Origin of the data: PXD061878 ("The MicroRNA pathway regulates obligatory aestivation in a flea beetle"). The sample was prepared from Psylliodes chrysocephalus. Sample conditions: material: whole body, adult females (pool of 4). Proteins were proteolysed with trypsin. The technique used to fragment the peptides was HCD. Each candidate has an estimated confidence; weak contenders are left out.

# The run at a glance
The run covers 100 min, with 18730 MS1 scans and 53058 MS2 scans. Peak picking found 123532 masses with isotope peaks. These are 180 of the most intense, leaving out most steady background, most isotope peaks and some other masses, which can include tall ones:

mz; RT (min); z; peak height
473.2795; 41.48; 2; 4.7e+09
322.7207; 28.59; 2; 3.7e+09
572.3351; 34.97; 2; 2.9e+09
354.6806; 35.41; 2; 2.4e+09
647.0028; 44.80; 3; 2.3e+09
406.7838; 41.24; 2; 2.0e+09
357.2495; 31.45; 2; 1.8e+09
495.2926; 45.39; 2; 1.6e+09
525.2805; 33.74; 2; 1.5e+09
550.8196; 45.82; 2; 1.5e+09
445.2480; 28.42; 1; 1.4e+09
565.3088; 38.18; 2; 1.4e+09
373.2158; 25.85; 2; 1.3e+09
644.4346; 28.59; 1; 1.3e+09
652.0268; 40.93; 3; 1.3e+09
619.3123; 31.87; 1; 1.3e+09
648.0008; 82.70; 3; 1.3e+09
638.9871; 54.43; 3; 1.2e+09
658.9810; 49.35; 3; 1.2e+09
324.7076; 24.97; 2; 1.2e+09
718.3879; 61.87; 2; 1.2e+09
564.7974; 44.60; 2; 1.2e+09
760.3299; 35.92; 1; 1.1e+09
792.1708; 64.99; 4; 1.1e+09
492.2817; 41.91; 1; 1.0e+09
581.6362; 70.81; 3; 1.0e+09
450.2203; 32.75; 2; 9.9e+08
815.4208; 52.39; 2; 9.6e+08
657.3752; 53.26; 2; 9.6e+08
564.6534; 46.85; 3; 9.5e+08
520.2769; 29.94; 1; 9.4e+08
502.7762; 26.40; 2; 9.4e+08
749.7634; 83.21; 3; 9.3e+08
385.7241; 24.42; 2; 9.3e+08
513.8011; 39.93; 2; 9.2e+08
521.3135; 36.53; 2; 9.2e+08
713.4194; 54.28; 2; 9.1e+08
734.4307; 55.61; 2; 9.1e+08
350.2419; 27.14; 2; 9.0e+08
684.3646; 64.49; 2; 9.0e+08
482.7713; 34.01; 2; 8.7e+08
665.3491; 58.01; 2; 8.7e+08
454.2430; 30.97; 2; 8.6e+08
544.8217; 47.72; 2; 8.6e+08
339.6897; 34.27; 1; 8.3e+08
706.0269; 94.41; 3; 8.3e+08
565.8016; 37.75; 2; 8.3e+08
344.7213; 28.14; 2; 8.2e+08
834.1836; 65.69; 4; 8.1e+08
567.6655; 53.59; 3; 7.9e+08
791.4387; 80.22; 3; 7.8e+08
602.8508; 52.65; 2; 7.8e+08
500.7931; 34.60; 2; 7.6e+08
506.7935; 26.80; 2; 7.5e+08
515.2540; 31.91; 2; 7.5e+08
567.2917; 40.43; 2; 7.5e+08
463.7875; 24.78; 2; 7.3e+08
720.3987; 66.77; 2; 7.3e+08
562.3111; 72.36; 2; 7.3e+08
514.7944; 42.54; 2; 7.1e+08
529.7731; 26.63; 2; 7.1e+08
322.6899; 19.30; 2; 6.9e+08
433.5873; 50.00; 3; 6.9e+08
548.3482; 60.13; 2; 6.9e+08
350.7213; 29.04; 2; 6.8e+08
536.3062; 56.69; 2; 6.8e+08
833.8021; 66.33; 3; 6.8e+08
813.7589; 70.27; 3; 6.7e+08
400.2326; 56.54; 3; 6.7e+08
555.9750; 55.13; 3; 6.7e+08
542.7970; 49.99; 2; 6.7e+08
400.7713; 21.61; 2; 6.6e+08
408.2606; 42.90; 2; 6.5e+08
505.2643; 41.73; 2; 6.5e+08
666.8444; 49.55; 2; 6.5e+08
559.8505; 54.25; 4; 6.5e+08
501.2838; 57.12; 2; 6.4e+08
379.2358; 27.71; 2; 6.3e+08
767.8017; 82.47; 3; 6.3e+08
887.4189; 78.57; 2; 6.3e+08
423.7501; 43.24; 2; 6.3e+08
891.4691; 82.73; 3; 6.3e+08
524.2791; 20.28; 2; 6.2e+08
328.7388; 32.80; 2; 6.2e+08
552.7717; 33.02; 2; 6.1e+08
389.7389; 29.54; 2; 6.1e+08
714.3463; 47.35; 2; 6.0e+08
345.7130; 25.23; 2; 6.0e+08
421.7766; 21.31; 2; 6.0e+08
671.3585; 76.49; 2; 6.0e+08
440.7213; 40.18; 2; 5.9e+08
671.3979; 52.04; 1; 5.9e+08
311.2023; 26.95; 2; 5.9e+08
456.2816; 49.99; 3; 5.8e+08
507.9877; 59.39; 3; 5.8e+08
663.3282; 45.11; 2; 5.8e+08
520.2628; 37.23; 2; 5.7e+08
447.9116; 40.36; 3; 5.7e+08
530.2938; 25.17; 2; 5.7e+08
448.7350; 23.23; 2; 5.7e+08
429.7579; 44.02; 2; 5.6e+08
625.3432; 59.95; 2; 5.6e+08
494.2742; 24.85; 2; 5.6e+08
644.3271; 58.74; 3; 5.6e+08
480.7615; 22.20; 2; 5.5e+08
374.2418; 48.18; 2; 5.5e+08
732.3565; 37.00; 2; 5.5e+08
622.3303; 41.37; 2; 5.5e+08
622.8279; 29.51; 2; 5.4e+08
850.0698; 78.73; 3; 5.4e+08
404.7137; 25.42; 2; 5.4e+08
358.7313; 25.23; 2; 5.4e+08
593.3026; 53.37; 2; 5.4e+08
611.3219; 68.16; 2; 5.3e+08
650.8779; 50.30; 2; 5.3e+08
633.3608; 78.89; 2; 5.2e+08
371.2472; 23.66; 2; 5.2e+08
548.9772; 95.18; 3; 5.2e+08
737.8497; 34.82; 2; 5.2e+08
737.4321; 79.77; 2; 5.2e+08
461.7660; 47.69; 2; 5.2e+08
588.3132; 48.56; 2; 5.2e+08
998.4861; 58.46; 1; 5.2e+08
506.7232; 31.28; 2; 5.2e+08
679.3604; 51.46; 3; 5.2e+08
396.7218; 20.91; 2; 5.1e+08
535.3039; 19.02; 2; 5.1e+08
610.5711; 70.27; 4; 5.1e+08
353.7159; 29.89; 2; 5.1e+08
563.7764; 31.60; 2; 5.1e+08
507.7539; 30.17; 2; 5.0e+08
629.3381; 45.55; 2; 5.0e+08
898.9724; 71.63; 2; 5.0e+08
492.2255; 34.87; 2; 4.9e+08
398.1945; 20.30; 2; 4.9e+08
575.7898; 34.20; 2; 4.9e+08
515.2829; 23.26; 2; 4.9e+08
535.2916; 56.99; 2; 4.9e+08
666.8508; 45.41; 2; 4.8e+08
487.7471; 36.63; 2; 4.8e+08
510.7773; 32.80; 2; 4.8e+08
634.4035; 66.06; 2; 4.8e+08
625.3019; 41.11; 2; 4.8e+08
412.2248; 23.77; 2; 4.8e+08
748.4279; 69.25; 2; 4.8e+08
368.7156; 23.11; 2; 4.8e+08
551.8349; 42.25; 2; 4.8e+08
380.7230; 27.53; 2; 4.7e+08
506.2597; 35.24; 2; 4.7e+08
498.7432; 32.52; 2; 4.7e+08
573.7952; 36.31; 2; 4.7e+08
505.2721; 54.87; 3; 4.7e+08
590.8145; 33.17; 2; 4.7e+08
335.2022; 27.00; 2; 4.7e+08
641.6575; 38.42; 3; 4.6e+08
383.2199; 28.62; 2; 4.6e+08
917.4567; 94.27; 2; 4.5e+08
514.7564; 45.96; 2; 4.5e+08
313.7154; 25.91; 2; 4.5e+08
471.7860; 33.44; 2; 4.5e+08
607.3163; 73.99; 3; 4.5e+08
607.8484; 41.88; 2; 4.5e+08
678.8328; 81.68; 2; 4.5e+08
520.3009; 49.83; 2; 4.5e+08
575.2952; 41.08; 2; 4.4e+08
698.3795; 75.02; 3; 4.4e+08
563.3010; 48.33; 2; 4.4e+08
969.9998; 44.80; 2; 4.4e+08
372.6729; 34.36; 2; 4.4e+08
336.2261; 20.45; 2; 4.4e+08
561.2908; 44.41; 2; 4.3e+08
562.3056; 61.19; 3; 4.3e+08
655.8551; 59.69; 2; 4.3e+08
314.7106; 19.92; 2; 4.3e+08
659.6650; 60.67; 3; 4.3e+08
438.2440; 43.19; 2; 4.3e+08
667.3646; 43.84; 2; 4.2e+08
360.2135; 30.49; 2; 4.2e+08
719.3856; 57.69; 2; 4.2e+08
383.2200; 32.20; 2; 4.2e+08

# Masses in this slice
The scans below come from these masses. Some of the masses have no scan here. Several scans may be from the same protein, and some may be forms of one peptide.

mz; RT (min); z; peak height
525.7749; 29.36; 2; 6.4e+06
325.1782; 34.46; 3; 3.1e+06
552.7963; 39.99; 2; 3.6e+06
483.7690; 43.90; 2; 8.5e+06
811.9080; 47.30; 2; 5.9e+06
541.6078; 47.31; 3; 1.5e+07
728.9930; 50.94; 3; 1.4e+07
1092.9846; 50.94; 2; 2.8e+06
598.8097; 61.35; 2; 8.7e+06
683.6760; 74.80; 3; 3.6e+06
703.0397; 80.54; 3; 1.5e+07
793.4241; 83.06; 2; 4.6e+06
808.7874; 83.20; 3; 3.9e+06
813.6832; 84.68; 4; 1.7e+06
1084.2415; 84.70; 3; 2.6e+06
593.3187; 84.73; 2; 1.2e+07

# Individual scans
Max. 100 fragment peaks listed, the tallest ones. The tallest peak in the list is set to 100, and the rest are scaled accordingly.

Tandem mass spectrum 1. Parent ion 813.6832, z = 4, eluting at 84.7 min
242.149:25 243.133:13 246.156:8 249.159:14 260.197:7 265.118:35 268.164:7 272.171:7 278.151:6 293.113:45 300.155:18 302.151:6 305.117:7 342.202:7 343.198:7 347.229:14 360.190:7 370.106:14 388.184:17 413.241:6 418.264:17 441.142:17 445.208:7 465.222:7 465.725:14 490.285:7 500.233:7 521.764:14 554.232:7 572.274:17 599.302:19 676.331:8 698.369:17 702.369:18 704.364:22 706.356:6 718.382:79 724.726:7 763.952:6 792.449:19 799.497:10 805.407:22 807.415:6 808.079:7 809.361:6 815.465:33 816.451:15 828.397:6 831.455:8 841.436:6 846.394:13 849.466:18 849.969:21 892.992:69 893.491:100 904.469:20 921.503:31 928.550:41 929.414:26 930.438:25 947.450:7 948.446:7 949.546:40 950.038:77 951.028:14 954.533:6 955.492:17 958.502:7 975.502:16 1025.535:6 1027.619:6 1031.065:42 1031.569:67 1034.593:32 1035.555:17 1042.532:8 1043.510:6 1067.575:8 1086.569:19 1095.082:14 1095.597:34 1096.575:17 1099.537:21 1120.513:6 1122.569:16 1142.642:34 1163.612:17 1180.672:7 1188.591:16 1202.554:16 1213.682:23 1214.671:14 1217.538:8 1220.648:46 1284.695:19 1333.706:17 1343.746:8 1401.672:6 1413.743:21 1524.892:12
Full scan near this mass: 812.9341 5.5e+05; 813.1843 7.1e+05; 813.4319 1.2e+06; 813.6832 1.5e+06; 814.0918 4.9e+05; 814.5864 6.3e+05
Explained peaks: 490.285 (y4), 718.382 (y6), 831.455 (y7), 849.466 (y14++), 892.992 (y15++), 949.546 (y16++), 1031.065 (y17++), 1095.082 (y18++), 302.151 (b3), 846.394 (b8), 947.450 (b9), 1188.591 (b11), 1086.569 (y18-NH3++), 1142.642 (y19-H2O++), 1343.746 (y23-H2O++), 828.397 (b8-H2O), 930.438 (b9-NH3), 1042.532 (b10-H2O), 1043.510 (b10-NH3), 343.198 (internal TLQ), 572.274 (internal PMTLE), 849.969 (y14++ iso1), 893.491 (y15++ iso1), 948.446 (b9 iso1), 1031.569 (y17++ iso1)
Likeliest peptide: MGLQDTSLTLQYLSC[Carbamidomethyl]LRPNIIIPMTLEK selected as M+3 (85%) / something else (15%)

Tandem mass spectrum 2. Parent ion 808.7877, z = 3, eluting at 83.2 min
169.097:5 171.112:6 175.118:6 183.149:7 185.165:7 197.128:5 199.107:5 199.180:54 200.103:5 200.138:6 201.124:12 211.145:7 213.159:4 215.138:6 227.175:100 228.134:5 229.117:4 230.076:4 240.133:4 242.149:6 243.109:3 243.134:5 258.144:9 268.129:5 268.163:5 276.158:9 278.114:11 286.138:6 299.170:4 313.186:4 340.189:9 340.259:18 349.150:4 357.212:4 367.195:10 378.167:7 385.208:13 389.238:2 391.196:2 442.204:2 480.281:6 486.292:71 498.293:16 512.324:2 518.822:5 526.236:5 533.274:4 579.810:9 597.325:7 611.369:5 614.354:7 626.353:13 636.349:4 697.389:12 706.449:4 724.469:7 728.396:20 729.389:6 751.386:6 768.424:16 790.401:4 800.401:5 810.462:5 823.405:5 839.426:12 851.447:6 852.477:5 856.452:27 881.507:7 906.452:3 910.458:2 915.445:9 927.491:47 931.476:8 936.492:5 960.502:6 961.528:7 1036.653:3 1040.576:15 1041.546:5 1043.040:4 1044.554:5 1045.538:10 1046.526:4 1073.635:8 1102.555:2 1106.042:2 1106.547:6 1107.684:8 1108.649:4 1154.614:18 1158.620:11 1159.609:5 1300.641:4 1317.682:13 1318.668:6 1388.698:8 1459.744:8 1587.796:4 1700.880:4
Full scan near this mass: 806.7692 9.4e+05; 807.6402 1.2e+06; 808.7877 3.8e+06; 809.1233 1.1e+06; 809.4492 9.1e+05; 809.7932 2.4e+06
Explained peaks: 276.158 (y2), 389.238 (y3), 486.292 (y4), 614.354 (y5), 728.396 (y6), 856.452 (y7), 927.491 (y8), 1040.576 (y9), 1154.614 (y10), 1317.682 (y11), 1388.698 (y12), 1459.744 (y13), 1587.796 (y14), 1700.880 (y15), 1043.040 (y19++), 227.175 (b2), 340.259 (b3), 724.469 (b7), 1036.653 (b10), 1107.684 (b11), 258.144 (y2-H2O), 597.325 (y5-NH3), 299.170 (y5-NH3++), 839.426 (y7-NH3), 910.458 (y8-NH3), 1300.641 (y11-NH3), 706.449 (b7-H2O), 199.180 (a2), 171.112 (internal PT-CO), 183.149 (internal IP-CO), 185.165 (internal VI-CO), 199.107 (internal PT), 200.103 (internal QA), 200.138 (internal NL-CO), 211.145 (internal IP), 213.159 (internal VI), 215.138 (internal LE-CO), 228.134 (internal NL), 242.149 (internal IQ), 243.109 (internal QN), 243.134 (internal LE), 268.129 (internal PTS-H2O), 278.114 (internal YN), 286.138 (internal PTS), 313.186 (internal IQA), 340.189 (internal PLE), 349.150 (internal AYN), 385.208 (internal PTSV), 391.196 (internal YNL), 442.204 (internal AQNQ), 498.293 (internal PTSVI), 626.353 (internal PTSVIQ)
Likeliest peptide: LIIPTSVIQAAYNLAQNQPLEK (99%)

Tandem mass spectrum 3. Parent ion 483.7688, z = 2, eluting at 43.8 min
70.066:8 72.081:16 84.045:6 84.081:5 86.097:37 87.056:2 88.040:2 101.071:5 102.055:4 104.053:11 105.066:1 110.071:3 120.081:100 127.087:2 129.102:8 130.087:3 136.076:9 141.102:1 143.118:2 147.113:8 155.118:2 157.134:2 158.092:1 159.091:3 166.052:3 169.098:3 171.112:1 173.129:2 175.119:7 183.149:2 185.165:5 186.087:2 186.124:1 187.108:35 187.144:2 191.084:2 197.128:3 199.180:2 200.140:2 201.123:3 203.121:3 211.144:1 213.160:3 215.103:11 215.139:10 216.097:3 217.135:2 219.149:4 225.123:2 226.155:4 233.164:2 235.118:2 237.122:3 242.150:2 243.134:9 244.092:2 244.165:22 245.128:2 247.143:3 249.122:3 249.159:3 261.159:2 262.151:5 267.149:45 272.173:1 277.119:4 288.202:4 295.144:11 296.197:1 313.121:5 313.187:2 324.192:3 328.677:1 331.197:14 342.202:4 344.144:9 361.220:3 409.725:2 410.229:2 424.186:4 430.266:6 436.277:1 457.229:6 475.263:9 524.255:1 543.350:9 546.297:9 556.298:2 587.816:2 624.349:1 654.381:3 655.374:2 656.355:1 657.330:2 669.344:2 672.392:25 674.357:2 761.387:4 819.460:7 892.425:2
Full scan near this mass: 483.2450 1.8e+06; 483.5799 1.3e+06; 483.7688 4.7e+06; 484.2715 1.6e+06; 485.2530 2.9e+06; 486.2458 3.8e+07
Explained peaks: 147.113 (y1), 244.165 (y2), 331.197 (y3), 430.266 (y4), 543.350 (y5), 672.392 (y6), 819.460 (y7), 410.229 (y7++), 295.144 (b2), 424.186 (b3), 129.102 (y1-H2O), 130.087 (y1-NH3), 226.155 (y2-H2O), 313.187 (y3-H2O), 654.381 (y6-H2O), 267.149 (a2), 169.098 (internal VS-H2O), 185.165 (internal IV-CO), 187.108 (internal VS), 213.160 (internal IV), 215.139 (internal EI-CO), 225.123 (internal EI-H2O), 243.134 (internal EI), 249.122 (internal FE-CO), 277.119 (internal FE), 324.192 (internal EIV-H2O), 342.202 (internal EIV), 70.066 (P immonium), 72.081 (V immonium), 84.045 (E-H2O immonium), 84.081 (K-NH3 immonium), 86.097 (L/I immonium), 102.055 (E immonium), 120.081 (F immonium)
Likeliest peptide: FFEIVSPK (99%)

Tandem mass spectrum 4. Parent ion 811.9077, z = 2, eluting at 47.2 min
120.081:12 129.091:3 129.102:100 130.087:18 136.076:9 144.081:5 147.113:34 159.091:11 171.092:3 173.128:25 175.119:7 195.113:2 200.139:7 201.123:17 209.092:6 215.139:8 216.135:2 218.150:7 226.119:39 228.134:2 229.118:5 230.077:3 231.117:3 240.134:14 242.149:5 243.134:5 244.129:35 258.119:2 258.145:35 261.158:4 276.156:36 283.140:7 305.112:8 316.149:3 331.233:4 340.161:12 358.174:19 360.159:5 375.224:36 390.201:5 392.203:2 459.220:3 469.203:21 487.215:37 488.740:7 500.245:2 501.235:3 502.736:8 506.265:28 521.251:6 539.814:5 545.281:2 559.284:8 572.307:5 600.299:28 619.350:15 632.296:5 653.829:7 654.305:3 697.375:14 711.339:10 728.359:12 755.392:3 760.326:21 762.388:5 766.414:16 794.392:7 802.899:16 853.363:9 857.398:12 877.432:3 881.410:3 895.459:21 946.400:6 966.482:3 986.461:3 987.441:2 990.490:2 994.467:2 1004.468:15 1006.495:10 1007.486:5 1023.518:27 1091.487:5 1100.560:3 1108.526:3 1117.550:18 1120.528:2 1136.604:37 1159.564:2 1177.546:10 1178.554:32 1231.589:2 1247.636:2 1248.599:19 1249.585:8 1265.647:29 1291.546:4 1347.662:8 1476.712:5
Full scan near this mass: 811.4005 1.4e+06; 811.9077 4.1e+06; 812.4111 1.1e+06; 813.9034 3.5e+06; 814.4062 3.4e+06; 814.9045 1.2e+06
Explained peaks: 147.113 (y1), 276.156 (y2), 375.224 (y3), 506.265 (y4), 619.350 (y5), 766.414 (y6), 895.459 (y7), 1023.518 (y8), 1136.604 (y9), 1265.647 (y10), 697.375 (y11++), 230.077 (b3), 358.174 (b4), 487.215 (b5), 600.299 (b6), 728.359 (b7), 857.398 (b8), 1004.468 (b9), 502.736 (b9++), 1117.550 (b10), 559.284 (b10++), 1248.599 (b11), 1347.662 (b12), 1476.712 (b13), 129.102 (y1-H2O), 130.087 (y1-NH3), 258.145 (y2-H2O), 1006.495 (y8-NH3), 1247.636 (y10-H2O), 340.161 (b4-H2O), 469.203 (b5-H2O), 711.339 (b7-NH3), 986.461 (b9-H2O), 987.441 (b9-NH3), 459.220 (a5), 572.307 (a6), 802.899 (p-H2O++), 201.123 (internal VE-CO), 215.139 (internal EL-CO), 216.135 (internal DK-CO), 229.118 (internal VE), 231.117 (internal MV), 242.149 (internal LQ), 243.134 (internal EL), 244.129 (internal DK), 261.158 (internal FL), 360.159 (internal MVE), 390.201 (internal EFL), 392.203 (internal FLM), 120.081 (F immonium)
Likeliest peptide: GGDKELQEFLMVEK (99%)

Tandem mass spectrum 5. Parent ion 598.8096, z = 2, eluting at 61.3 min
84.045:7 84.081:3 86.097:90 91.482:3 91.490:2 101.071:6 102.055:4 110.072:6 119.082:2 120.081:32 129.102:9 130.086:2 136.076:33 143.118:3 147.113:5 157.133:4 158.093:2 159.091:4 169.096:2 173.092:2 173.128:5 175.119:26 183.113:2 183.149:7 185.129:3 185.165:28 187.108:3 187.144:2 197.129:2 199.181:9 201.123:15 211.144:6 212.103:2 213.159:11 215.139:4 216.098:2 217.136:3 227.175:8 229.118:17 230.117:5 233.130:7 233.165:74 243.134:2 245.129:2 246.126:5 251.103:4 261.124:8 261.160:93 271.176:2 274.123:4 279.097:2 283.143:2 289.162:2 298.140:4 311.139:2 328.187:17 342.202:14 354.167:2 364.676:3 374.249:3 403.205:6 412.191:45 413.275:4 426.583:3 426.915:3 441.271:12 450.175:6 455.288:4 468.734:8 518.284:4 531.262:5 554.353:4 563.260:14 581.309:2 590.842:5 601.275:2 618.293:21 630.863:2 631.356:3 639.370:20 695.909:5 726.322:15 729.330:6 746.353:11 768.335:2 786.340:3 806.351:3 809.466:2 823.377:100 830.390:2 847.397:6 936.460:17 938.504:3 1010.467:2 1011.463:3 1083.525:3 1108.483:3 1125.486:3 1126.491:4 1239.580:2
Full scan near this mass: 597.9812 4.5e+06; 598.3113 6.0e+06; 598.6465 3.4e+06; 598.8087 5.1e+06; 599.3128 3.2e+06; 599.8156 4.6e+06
Explained peaks: 175.119 (y1), 450.175 (y3), 563.260 (y4), 726.322 (y5), 823.377 (y6), 412.191 (y6++), 936.460 (y7), 468.734 (y7++), 1083.525 (y8), 261.160 (b2), 158.093 (y1-NH3), 806.351 (y6-NH3), 233.165 (a2), 183.149 (internal LP-CO), 211.144 (internal LP), 233.130 (internal PY-CO), 246.126 (internal LC[Carbamidomethyl]-CO), 261.124 (internal PY), 274.123 (internal LC[Carbamidomethyl]), 86.097 (L/I immonium), 120.081 (F immonium), 136.076 (Y immonium)
Likeliest peptide: LFLPYLC[Carbamidomethyl]DR (99%)

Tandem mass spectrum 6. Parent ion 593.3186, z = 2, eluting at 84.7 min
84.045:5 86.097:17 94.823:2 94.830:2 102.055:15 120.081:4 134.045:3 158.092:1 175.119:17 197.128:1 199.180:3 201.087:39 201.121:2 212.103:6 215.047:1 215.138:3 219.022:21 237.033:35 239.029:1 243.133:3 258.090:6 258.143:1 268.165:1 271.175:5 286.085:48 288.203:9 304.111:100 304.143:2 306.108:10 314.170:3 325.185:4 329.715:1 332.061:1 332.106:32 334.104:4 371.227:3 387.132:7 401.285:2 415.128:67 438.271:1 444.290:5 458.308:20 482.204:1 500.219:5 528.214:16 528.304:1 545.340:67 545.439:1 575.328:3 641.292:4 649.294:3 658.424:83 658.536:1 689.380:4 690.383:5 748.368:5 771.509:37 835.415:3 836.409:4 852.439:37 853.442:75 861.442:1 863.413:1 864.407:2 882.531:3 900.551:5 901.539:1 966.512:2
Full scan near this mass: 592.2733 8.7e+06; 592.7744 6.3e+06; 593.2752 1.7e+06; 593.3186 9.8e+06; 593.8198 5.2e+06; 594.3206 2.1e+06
Explained peaks: 175.119 (y1), 288.203 (y2), 401.285 (y3), 458.308 (y4), 545.340 (y5), 658.424 (y6), 329.715 (y6++), 771.509 (y7), 900.551 (y8), 215.047 (b2), 286.085 (b3), 415.128 (b4), 528.214 (b5), 641.292 (b6), 158.092 (y1-NH3), 271.175 (y2-NH3), 258.090 (a3), 387.132 (a4), 500.219 (a5), 201.087 (internal AE), 201.121 (internal IS), 215.138 (internal EI-CO), 243.133 (internal EI), 258.143 (internal ISG), 314.170 (internal AEI), 371.227 (internal IISG), 84.045 (E-H2O immonium), 86.097 (L/I immonium), 102.055 (E immonium)
Likeliest peptide: C[Pyro-carbamidomethyl]AAEIISGIIR (70%) / something else (30%)

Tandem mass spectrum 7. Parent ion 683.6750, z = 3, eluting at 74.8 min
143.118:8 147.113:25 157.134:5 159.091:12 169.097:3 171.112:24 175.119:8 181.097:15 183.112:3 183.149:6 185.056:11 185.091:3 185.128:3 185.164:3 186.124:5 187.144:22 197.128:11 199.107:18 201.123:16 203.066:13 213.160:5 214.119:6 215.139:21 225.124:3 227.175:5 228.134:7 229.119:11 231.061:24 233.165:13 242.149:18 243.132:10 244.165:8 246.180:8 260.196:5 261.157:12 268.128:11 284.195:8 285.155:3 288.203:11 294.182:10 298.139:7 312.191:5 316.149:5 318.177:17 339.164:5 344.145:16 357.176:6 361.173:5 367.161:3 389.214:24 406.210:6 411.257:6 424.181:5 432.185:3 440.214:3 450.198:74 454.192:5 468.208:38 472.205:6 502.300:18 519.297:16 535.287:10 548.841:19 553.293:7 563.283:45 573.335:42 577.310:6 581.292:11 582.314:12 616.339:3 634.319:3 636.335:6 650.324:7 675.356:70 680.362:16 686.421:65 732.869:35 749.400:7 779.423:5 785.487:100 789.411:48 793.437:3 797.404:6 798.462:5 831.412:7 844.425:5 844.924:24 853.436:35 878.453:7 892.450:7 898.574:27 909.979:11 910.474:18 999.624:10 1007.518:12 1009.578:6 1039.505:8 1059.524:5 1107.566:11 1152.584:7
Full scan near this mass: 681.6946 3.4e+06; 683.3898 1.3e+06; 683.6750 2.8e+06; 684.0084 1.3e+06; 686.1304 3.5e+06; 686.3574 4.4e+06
Explained peaks: 147.113 (y1), 246.180 (y2), 406.210 (y3), 519.297 (y4), 634.319 (y5), 910.474 (y7), 1007.518 (y8), 582.314 (y9++), 675.356 (y10++), 732.869 (y11++), 789.411 (y12++), 853.436 (y13++), 909.979 (y14++), 231.061 (b2), 344.145 (b3), 472.205 (b4), 892.450 (y7-H2O), 844.425 (y13-H2O++), 844.924 (y13-NH3++), 454.192 (b4-H2O), 203.066 (a2), 316.149 (a3), 357.176 (internal DLQ), 159.091 (W immonium)
Likeliest peptide: DDLQLDWRPLYDLC[Carbamidomethyl]VK (99%)

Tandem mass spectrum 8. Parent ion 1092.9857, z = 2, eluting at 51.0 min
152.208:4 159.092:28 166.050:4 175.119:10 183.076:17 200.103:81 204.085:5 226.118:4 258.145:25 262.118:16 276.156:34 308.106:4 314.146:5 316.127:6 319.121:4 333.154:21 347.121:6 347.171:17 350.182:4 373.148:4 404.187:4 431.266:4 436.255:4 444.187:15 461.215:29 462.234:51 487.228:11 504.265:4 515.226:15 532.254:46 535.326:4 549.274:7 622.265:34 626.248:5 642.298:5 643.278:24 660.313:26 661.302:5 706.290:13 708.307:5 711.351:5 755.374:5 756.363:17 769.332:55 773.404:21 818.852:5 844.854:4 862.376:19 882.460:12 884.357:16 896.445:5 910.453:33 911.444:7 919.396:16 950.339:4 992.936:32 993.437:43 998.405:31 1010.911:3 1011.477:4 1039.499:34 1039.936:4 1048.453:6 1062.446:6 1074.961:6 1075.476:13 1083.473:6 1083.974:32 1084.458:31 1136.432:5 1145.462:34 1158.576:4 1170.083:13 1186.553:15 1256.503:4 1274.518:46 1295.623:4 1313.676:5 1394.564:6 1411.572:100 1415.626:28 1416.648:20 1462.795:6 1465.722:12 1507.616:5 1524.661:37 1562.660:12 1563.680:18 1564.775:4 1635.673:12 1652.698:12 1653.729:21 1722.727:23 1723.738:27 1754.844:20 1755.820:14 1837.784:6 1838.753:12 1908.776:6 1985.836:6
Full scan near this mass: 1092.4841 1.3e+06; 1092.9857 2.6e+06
Explained peaks: 276.156 (y2), 462.234 (y3), 622.265 (y4), 769.332 (y5), 884.357 (y6), 998.405 (y7), 1145.462 (y8), 1274.518 (y9), 1411.572 (y10), 706.290 (y10++), 1524.661 (y11), 1652.698 (y12), 1723.738 (y13), 862.376 (y13++), 1837.784 (y14), 919.396 (y14++), 992.936 (y15++), 200.103 (b2), 347.171 (b3), 461.215 (b4), 532.254 (b5), 660.313 (b6), 773.404 (b7), 910.453 (b8), 1039.499 (b9), 1186.553 (b10), 1415.626 (b12), 708.307 (b12++), 1722.727 (b14), 1908.776 (b15), 258.145 (y2-H2O), 1256.503 (y9-H2O), 1394.564 (y10-NH3), 1507.616 (y11-NH3), 1635.673 (y12-NH3), 1048.453 (y16-NH3++), 183.076 (b2-NH3), 444.187 (b4-NH3), 515.226 (b5-NH3), 642.298 (b6-H2O), 643.278 (b6-NH3), 755.374 (b7-H2O), 756.363 (b7-NH3), 1010.911 (b16-NH3++), 882.460 (a8), 1158.576 (a10), 1083.473 (p-H2O++), 1083.974 (p-NH3++), 262.118 (internal FN), 308.106 (internal FC[Carbamidomethyl]), 314.146 (internal NAQ), 316.127 (internal WE), 333.154 (internal FNA), 159.092 (W immonium), 993.437 (y15++ iso1)
Likeliest peptide: AQFNAQIHEFNDFC[Carbamidomethyl]WEK selected as M+1 (99%)

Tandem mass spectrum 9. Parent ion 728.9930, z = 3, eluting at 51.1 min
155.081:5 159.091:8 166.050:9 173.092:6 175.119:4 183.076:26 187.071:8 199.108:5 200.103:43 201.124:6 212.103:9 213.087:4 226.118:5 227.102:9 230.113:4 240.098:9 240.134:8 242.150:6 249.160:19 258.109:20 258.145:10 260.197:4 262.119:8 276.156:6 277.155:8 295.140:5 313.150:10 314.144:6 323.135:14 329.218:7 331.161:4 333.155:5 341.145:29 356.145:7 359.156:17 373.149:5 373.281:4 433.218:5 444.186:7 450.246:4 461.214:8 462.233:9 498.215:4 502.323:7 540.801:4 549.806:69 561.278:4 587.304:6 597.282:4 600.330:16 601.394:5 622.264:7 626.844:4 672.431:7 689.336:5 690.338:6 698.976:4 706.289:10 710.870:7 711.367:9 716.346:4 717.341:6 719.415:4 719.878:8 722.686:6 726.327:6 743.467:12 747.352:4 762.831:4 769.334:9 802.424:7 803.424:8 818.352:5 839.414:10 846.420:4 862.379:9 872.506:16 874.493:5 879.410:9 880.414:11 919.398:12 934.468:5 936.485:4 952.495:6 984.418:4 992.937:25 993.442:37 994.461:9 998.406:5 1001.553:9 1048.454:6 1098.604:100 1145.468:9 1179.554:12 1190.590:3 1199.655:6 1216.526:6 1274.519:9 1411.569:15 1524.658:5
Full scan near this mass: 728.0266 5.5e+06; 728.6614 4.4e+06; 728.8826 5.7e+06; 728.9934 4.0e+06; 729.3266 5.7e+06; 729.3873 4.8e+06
Explained peaks: 276.156 (y2), 462.233 (y3), 622.264 (y4), 769.334 (y5), 998.406 (y7), 1145.468 (y8), 1274.519 (y9), 1411.569 (y10), 706.289 (y10++), 1524.658 (y11), 762.831 (y11++), 862.379 (y13++), 919.398 (y14++), 992.937 (y15++), 200.103 (b2), 461.214 (b4), 258.145 (y2-H2O), 818.352 (y12-NH3++), 984.418 (y15-NH3++), 1048.454 (y16-NH3++), 183.076 (b2-NH3), 444.186 (b4-NH3), 433.218 (a4), 314.144 (internal NAQ), 333.155 (internal FNA), 450.246 (internal AQIH), 159.091 (W immonium), 993.442 (y15++ iso1)
Likeliest peptide: AQFNAQIHEFNDFC[Carbamidomethyl]WEK selected as M+1 (99%)

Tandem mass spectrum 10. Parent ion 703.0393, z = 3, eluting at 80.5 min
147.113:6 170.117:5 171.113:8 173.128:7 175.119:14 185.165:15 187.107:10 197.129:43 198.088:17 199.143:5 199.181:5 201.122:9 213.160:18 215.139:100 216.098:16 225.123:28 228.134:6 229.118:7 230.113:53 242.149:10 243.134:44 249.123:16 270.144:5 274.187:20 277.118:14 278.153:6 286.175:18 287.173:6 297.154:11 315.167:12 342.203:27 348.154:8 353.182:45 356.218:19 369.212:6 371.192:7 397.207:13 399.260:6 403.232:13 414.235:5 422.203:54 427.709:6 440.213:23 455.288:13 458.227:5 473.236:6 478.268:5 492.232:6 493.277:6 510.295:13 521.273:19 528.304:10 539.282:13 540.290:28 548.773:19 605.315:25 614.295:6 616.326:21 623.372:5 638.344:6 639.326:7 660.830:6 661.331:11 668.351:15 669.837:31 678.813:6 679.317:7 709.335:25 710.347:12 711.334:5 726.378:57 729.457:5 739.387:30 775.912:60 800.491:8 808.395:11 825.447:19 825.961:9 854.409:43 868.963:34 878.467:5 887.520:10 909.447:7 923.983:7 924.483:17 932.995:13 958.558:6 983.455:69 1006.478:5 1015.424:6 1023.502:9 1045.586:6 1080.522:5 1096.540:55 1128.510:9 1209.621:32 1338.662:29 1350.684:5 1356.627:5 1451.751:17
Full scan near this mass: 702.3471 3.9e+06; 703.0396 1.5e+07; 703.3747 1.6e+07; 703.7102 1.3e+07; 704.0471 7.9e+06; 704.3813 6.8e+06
Explained peaks: 175.119 (y1), 274.187 (y2), 403.232 (y3), 540.290 (y4), 668.351 (y5), 739.387 (y6), 854.409 (y7), 427.709 (y7++), 983.455 (y8), 492.232 (y8++), 1096.540 (y9), 548.773 (y9++), 1209.621 (y10), 605.315 (y10++), 1338.662 (y11), 669.837 (y11++), 1451.751 (y12), 726.378 (y12++), 775.912 (y13++), 825.447 (y14++), 868.963 (y15++), 932.995 (y16++), 243.134 (b2), 371.192 (b3), 458.227 (b4), 660.830 (y11-H2O++), 661.331 (y11-NH3++), 923.983 (y16-H2O++), 924.483 (y16-NH3++), 225.123 (b2-H2O), 353.182 (b3-H2O), 440.213 (b4-H2O), 539.282 (b5-H2O), 638.344 (b6-H2O), 215.139 (a2), 185.165 (internal VL-CO), 187.107 (internal SV), 198.088 (internal QS-H2O), 199.143 (internal VV), 201.122 (internal EV-CO), 213.160 (internal VL), 216.098 (internal QS), 229.118 (internal EV), 242.149 (internal IQ), 286.175 (internal SVV), 297.154 (internal QSV-H2O), 315.167 (internal QSV), 342.203 (internal VLE), 356.218 (internal LEL), 399.260 (internal SVVL), 414.235 (internal QSVV), 455.288 (internal VLEL)
Likeliest peptide: EIQSVVLELLEDAQHEVR (99%)
Likely also present: AVVTQFISSMSASADVLALAK [z=3] - 147.113 (y1), 171.113 (b2), 800.491 (y8), 887.520 (y9), 958.558 (y10), 1045.586 (y11)

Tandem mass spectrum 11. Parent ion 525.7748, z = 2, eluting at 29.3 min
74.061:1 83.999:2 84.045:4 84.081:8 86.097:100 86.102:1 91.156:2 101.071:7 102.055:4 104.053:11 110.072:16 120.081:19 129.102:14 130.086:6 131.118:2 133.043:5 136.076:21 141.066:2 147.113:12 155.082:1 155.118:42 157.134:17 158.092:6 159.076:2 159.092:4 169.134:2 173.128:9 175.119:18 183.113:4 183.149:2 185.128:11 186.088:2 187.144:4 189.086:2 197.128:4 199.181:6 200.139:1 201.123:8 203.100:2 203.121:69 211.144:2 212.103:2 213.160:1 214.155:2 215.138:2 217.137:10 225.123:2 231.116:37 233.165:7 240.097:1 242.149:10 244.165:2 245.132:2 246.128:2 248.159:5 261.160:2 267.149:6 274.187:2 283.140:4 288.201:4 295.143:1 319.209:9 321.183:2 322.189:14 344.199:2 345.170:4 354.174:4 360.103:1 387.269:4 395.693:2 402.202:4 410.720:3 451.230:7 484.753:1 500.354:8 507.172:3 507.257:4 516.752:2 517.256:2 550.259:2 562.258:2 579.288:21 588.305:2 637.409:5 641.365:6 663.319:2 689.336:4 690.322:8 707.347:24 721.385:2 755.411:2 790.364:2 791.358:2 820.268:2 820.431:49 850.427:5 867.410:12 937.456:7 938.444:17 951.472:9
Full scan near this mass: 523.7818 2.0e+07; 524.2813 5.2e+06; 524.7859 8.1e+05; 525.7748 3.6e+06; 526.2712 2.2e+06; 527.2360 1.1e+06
Explained peaks: 175.119 (y1), 322.189 (y2), 451.230 (y3), 579.288 (y4), 707.347 (y5), 354.174 (y5++), 820.431 (y6), 410.720 (y6++), 951.472 (y7), 231.116 (b2), 344.199 (b3), 158.092 (y1-NH3), 562.258 (y4-NH3), 689.336 (y5-H2O), 690.322 (y5-NH3), 345.170 (y5-H2O++), 402.202 (y6-NH3++), 203.121 (a2), 517.256 (p-NH3++), 214.155 (internal LQ-CO), 217.137 (internal ML-CO), 242.149 (internal LQ), 245.132 (internal ML), 84.045 (E-H2O immonium), 86.097 (L/I immonium), 101.071 (Q immonium), 102.055 (E immonium), 104.053 (M immonium), 120.081 (F immonium)
Likeliest peptide: VMLQQEFR (99%)

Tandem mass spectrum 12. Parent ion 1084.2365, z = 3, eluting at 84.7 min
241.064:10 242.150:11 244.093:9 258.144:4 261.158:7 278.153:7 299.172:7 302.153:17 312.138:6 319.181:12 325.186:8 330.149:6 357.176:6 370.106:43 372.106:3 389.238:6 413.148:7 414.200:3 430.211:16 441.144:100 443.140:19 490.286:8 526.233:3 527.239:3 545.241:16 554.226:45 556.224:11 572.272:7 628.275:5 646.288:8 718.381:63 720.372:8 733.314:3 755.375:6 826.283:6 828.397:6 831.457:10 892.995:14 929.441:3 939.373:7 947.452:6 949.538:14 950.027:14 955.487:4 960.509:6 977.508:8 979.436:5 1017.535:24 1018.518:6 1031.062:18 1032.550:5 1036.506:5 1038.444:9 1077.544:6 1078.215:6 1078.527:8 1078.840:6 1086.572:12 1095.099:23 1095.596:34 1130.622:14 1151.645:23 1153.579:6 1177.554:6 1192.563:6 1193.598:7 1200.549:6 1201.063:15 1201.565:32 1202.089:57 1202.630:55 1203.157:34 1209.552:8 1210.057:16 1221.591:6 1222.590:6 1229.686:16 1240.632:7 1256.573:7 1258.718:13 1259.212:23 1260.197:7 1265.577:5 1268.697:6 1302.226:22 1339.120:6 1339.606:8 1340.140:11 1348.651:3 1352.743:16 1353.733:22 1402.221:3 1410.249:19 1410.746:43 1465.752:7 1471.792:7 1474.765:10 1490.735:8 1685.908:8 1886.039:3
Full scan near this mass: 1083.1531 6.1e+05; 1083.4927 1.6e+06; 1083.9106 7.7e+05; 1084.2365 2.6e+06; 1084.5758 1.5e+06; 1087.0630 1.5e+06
Explained peaks: 389.238 (y3), 490.286 (y4), 718.381 (y6), 831.457 (y7), 892.995 (y15++), 949.538 (y16++), 1031.062 (y17++), 1095.099 (y18++), 1151.645 (y19++), 1258.718 (y21++), 1302.226 (y22++), 1352.743 (y23++), 1410.249 (y24++), 302.153 (b3), 430.211 (b4), 545.241 (b5), 646.288 (b6), 733.314 (b7), 947.452 (b9), 258.144 (y2-H2O), 1086.572 (y18-NH3++), 1465.752 (y25-NH3++), 628.275 (b6-H2O), 828.397 (b8-H2O), 929.441 (b9-H2O), 299.172 (internal GLQ), 312.138 (internal PMT-H2O), 325.186 (internal PNI), 330.149 (internal PMT), 357.176 (internal LQD), 414.200 (internal GLQD), 572.272 (internal PMTLE), 1095.596 (y18++ iso1), 1259.212 (y21++ iso1), 1410.746 (y24++ iso1)
Likeliest peptide: MGLQDTSLTLQYLSC[Carbamidomethyl]LRPNIIIPMTLEK selected as M+2 (85%) / something else (15%)

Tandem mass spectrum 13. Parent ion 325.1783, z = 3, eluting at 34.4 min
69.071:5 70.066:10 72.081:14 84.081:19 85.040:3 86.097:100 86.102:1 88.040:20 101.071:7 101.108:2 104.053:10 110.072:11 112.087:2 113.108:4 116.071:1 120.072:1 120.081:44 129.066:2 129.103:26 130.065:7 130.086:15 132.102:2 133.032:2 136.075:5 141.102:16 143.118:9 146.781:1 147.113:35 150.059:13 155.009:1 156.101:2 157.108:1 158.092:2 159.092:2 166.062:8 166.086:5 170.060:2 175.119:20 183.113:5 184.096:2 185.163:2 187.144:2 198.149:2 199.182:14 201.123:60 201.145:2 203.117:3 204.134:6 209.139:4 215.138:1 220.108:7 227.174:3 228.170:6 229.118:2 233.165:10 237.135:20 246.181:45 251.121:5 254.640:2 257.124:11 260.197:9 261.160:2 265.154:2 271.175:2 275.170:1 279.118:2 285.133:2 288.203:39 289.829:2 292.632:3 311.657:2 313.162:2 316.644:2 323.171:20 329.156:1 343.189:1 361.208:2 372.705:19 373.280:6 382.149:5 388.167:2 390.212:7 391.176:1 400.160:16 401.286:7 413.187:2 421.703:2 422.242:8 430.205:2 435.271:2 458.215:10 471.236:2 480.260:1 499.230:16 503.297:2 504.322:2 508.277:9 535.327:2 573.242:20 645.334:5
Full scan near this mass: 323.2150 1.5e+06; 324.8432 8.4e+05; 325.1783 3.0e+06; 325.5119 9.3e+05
Explained peaks: 147.113 (y1), 246.181 (y2), 361.208 (y3), 508.277 (y4), 254.640 (y4++), 645.334 (y5), 323.171 (y5++), 372.705 (y6++), 229.118 (b2), 129.103 (y1-H2O), 130.086 (y1-NH3), 228.170 (y2-H2O), 88.040 (a1), 201.123 (a2), 209.139 (internal VH-CO), 237.135 (internal VH), 285.133 (internal HF), 400.160 (internal HFD), 499.230 (internal VHFD), 72.081 (V immonium), 84.081 (K-NH3 immonium), 86.097 (L/I immonium), 101.108 (K immonium), 110.072 (H immonium), 120.081 (F immonium)
Likeliest peptide: DLVHFDVK selected as M+1 (99%)

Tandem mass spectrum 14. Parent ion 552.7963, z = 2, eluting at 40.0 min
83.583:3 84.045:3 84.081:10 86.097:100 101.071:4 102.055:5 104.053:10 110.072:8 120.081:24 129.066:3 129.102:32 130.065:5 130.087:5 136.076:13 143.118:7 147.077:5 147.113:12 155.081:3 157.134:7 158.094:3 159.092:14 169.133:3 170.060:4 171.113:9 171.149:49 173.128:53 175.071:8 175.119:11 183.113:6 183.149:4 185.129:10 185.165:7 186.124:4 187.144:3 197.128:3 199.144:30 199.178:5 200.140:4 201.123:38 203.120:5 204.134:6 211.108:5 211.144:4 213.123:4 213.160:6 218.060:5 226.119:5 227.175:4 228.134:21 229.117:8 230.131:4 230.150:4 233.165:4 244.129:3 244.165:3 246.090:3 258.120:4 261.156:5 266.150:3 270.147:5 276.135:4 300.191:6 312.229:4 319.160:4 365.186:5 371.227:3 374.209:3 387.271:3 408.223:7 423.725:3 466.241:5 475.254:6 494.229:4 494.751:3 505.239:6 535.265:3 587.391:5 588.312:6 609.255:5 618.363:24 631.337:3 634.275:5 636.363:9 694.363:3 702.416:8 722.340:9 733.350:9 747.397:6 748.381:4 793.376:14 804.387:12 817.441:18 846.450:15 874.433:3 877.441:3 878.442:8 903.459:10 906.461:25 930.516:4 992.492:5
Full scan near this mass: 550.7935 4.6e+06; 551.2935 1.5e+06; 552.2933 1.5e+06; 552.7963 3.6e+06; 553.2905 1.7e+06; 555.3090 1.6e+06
Explained peaks: 147.113 (y1), 204.134 (y2), 319.160 (y3), 505.239 (y4), 634.275 (y5), 733.350 (y6), 804.387 (y7), 903.459 (y8), 201.123 (b2), 300.191 (b3), 371.227 (b4), 129.102 (y1-H2O), 130.087 (y1-NH3), 186.124 (y2-H2O), 183.113 (b2-H2O), 173.128 (a2), 84.045 (E-H2O immonium), 84.081 (K-NH3 immonium), 86.097 (L/I immonium), 102.055 (E immonium), 159.092 (W immonium)
Likeliest peptide: SIVAVEWDGK selected as M+1 (90%)
Likely also present: VVLALDESMK [z=2] - 199.144 (b2), 312.229 (b3), 365.186 (y3), 494.229 (y4), 609.255 (y5), 722.340 (y6), 793.376 (y7), 906.461 (y8)

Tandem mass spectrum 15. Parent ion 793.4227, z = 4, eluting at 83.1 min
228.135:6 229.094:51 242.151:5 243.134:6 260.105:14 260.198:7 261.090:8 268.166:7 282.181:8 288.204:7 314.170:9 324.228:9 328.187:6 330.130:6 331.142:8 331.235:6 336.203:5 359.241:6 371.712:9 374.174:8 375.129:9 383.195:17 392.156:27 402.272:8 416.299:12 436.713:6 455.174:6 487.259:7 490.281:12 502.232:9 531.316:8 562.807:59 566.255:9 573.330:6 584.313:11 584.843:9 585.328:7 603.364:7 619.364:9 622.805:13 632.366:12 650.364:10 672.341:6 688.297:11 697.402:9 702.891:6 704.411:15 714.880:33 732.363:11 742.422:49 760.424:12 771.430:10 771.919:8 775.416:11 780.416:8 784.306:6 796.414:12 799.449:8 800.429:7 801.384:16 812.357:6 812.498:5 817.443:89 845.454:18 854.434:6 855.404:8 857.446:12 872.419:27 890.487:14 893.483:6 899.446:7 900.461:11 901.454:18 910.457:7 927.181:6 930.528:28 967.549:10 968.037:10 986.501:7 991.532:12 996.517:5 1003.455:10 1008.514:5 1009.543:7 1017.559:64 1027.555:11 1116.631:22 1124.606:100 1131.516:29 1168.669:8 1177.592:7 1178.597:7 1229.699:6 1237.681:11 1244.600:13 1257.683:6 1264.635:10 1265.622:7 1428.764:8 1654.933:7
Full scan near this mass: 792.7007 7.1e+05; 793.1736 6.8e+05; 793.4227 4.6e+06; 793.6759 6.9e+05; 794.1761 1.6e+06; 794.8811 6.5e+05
Explained peaks: 416.299 (y3), 742.422 (y6), 371.712 (y6++), 857.446 (y7), 1027.555 (y9), 1124.606 (y10), 562.807 (y10++), 1237.681 (y11), 967.549 (y17++), 229.094 (b2), 392.156 (b3), 780.416 (b14++), 910.457 (b16++), 1009.543 (y9-H2O), 375.129 (b3-NH3), 901.454 (b16-H2O++), 268.166 (internal LPG), 324.228 (internal IIP), 374.174 (internal LME), 383.195 (internal PGID), 487.259 (internal LLME), 584.313 (internal PLLME)
Likeliest peptide: NNYPEGPTHIIPLLMELLPGIDPNDIRK selected as M+1 (90%)

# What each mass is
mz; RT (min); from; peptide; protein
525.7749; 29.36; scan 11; VMLQQEFR; Proteasome activator complex subunit 4 (A0A9P0D161)
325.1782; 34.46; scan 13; DLVHFDVK selected as M+1; Proteasome activator complex subunit 4 (A0A9P0D161)
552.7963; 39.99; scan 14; SIVAVEWDGK selected as M+1; -
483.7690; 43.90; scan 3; FFEIVSPK; Proteasome activator complex subunit 4 (A0A9P0D161)
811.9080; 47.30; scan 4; GGDKELQEFLMVEK; Mitochondrial import inner membrane translocase subunit (A0A9P0CFH7)
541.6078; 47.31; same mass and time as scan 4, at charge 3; GGDKELQEFLMVEK; Mitochondrial import inner membrane translocase subunit (A0A9P0CFH7)
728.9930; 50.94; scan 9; AQFNAQIHEFNDFC[Carbamidomethyl]WEK selected as M+1; Mitochondrial import inner membrane translocase subunit (A0A9P0CFH7)
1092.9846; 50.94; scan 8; AQFNAQIHEFNDFC[Carbamidomethyl]WEK selected as M+1; Mitochondrial import inner membrane translocase subunit (A0A9P0CFH7)
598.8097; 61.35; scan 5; LFLPYLC[Carbamidomethyl]DR; Proteasome activator complex subunit 4 (A0A9P0D161)
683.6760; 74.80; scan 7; DDLQLDWRPLYDLC[Carbamidomethyl]VK; Proteasome activator complex subunit 4 (A0A9P0D161)
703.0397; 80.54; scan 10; EIQSVVLELLEDAQHEVR; Proteasome activator complex subunit 4 (A0A9P0D161)
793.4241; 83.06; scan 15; NNYPEGPTHIIPLLMELLPGIDPNDIRK selected as M+1; Proteasome activator complex subunit 4 (A0A9P0D161)
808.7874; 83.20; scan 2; LIIPTSVIQAAYNLAQNQPLEK; Proteasome activator complex subunit 4 (A0A9P0D161)
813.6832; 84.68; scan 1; MGLQDTSLTLQYLSC[Carbamidomethyl]LRPNIIIPMTLEK selected as M+3; Proteasome activator complex subunit 4 (A0A9P0D161)
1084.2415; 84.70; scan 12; MGLQDTSLTLQYLSC[Carbamidomethyl]LRPNIIIPMTLEK selected as M+2; Proteasome activator complex subunit 4 (A0A9P0D161)
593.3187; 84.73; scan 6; C[Pyro-carbamidomethyl]AAEIISGIIR (uncertain); Proteasome activator complex subunit 4 (A0A9P0D161), if the peptide is right

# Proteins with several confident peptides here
- Scans 1, 2, 3, 5, 7, 10, 11, 12, 13 and 15: 9 peptides of Proteasome activator complex subunit 4 (PSYICH_LOCUS8718, A0A9P0D161). These scans cover residues 124-139, 399-426, 460-487, 635-643, 934-941, 1076-1097, 1153-1160, 1514-1521 and 1663-1680 of its 1812 residues. Scan 6 may belong here too.
- Scans 4, 8 and 9: 2 peptides of Mitochondrial import inner membrane translocase subunit (PSYICH_LOCUS1015, A0A9P0CFH7). These scans cover residues 15-28 and 31-47 of its 92 residues.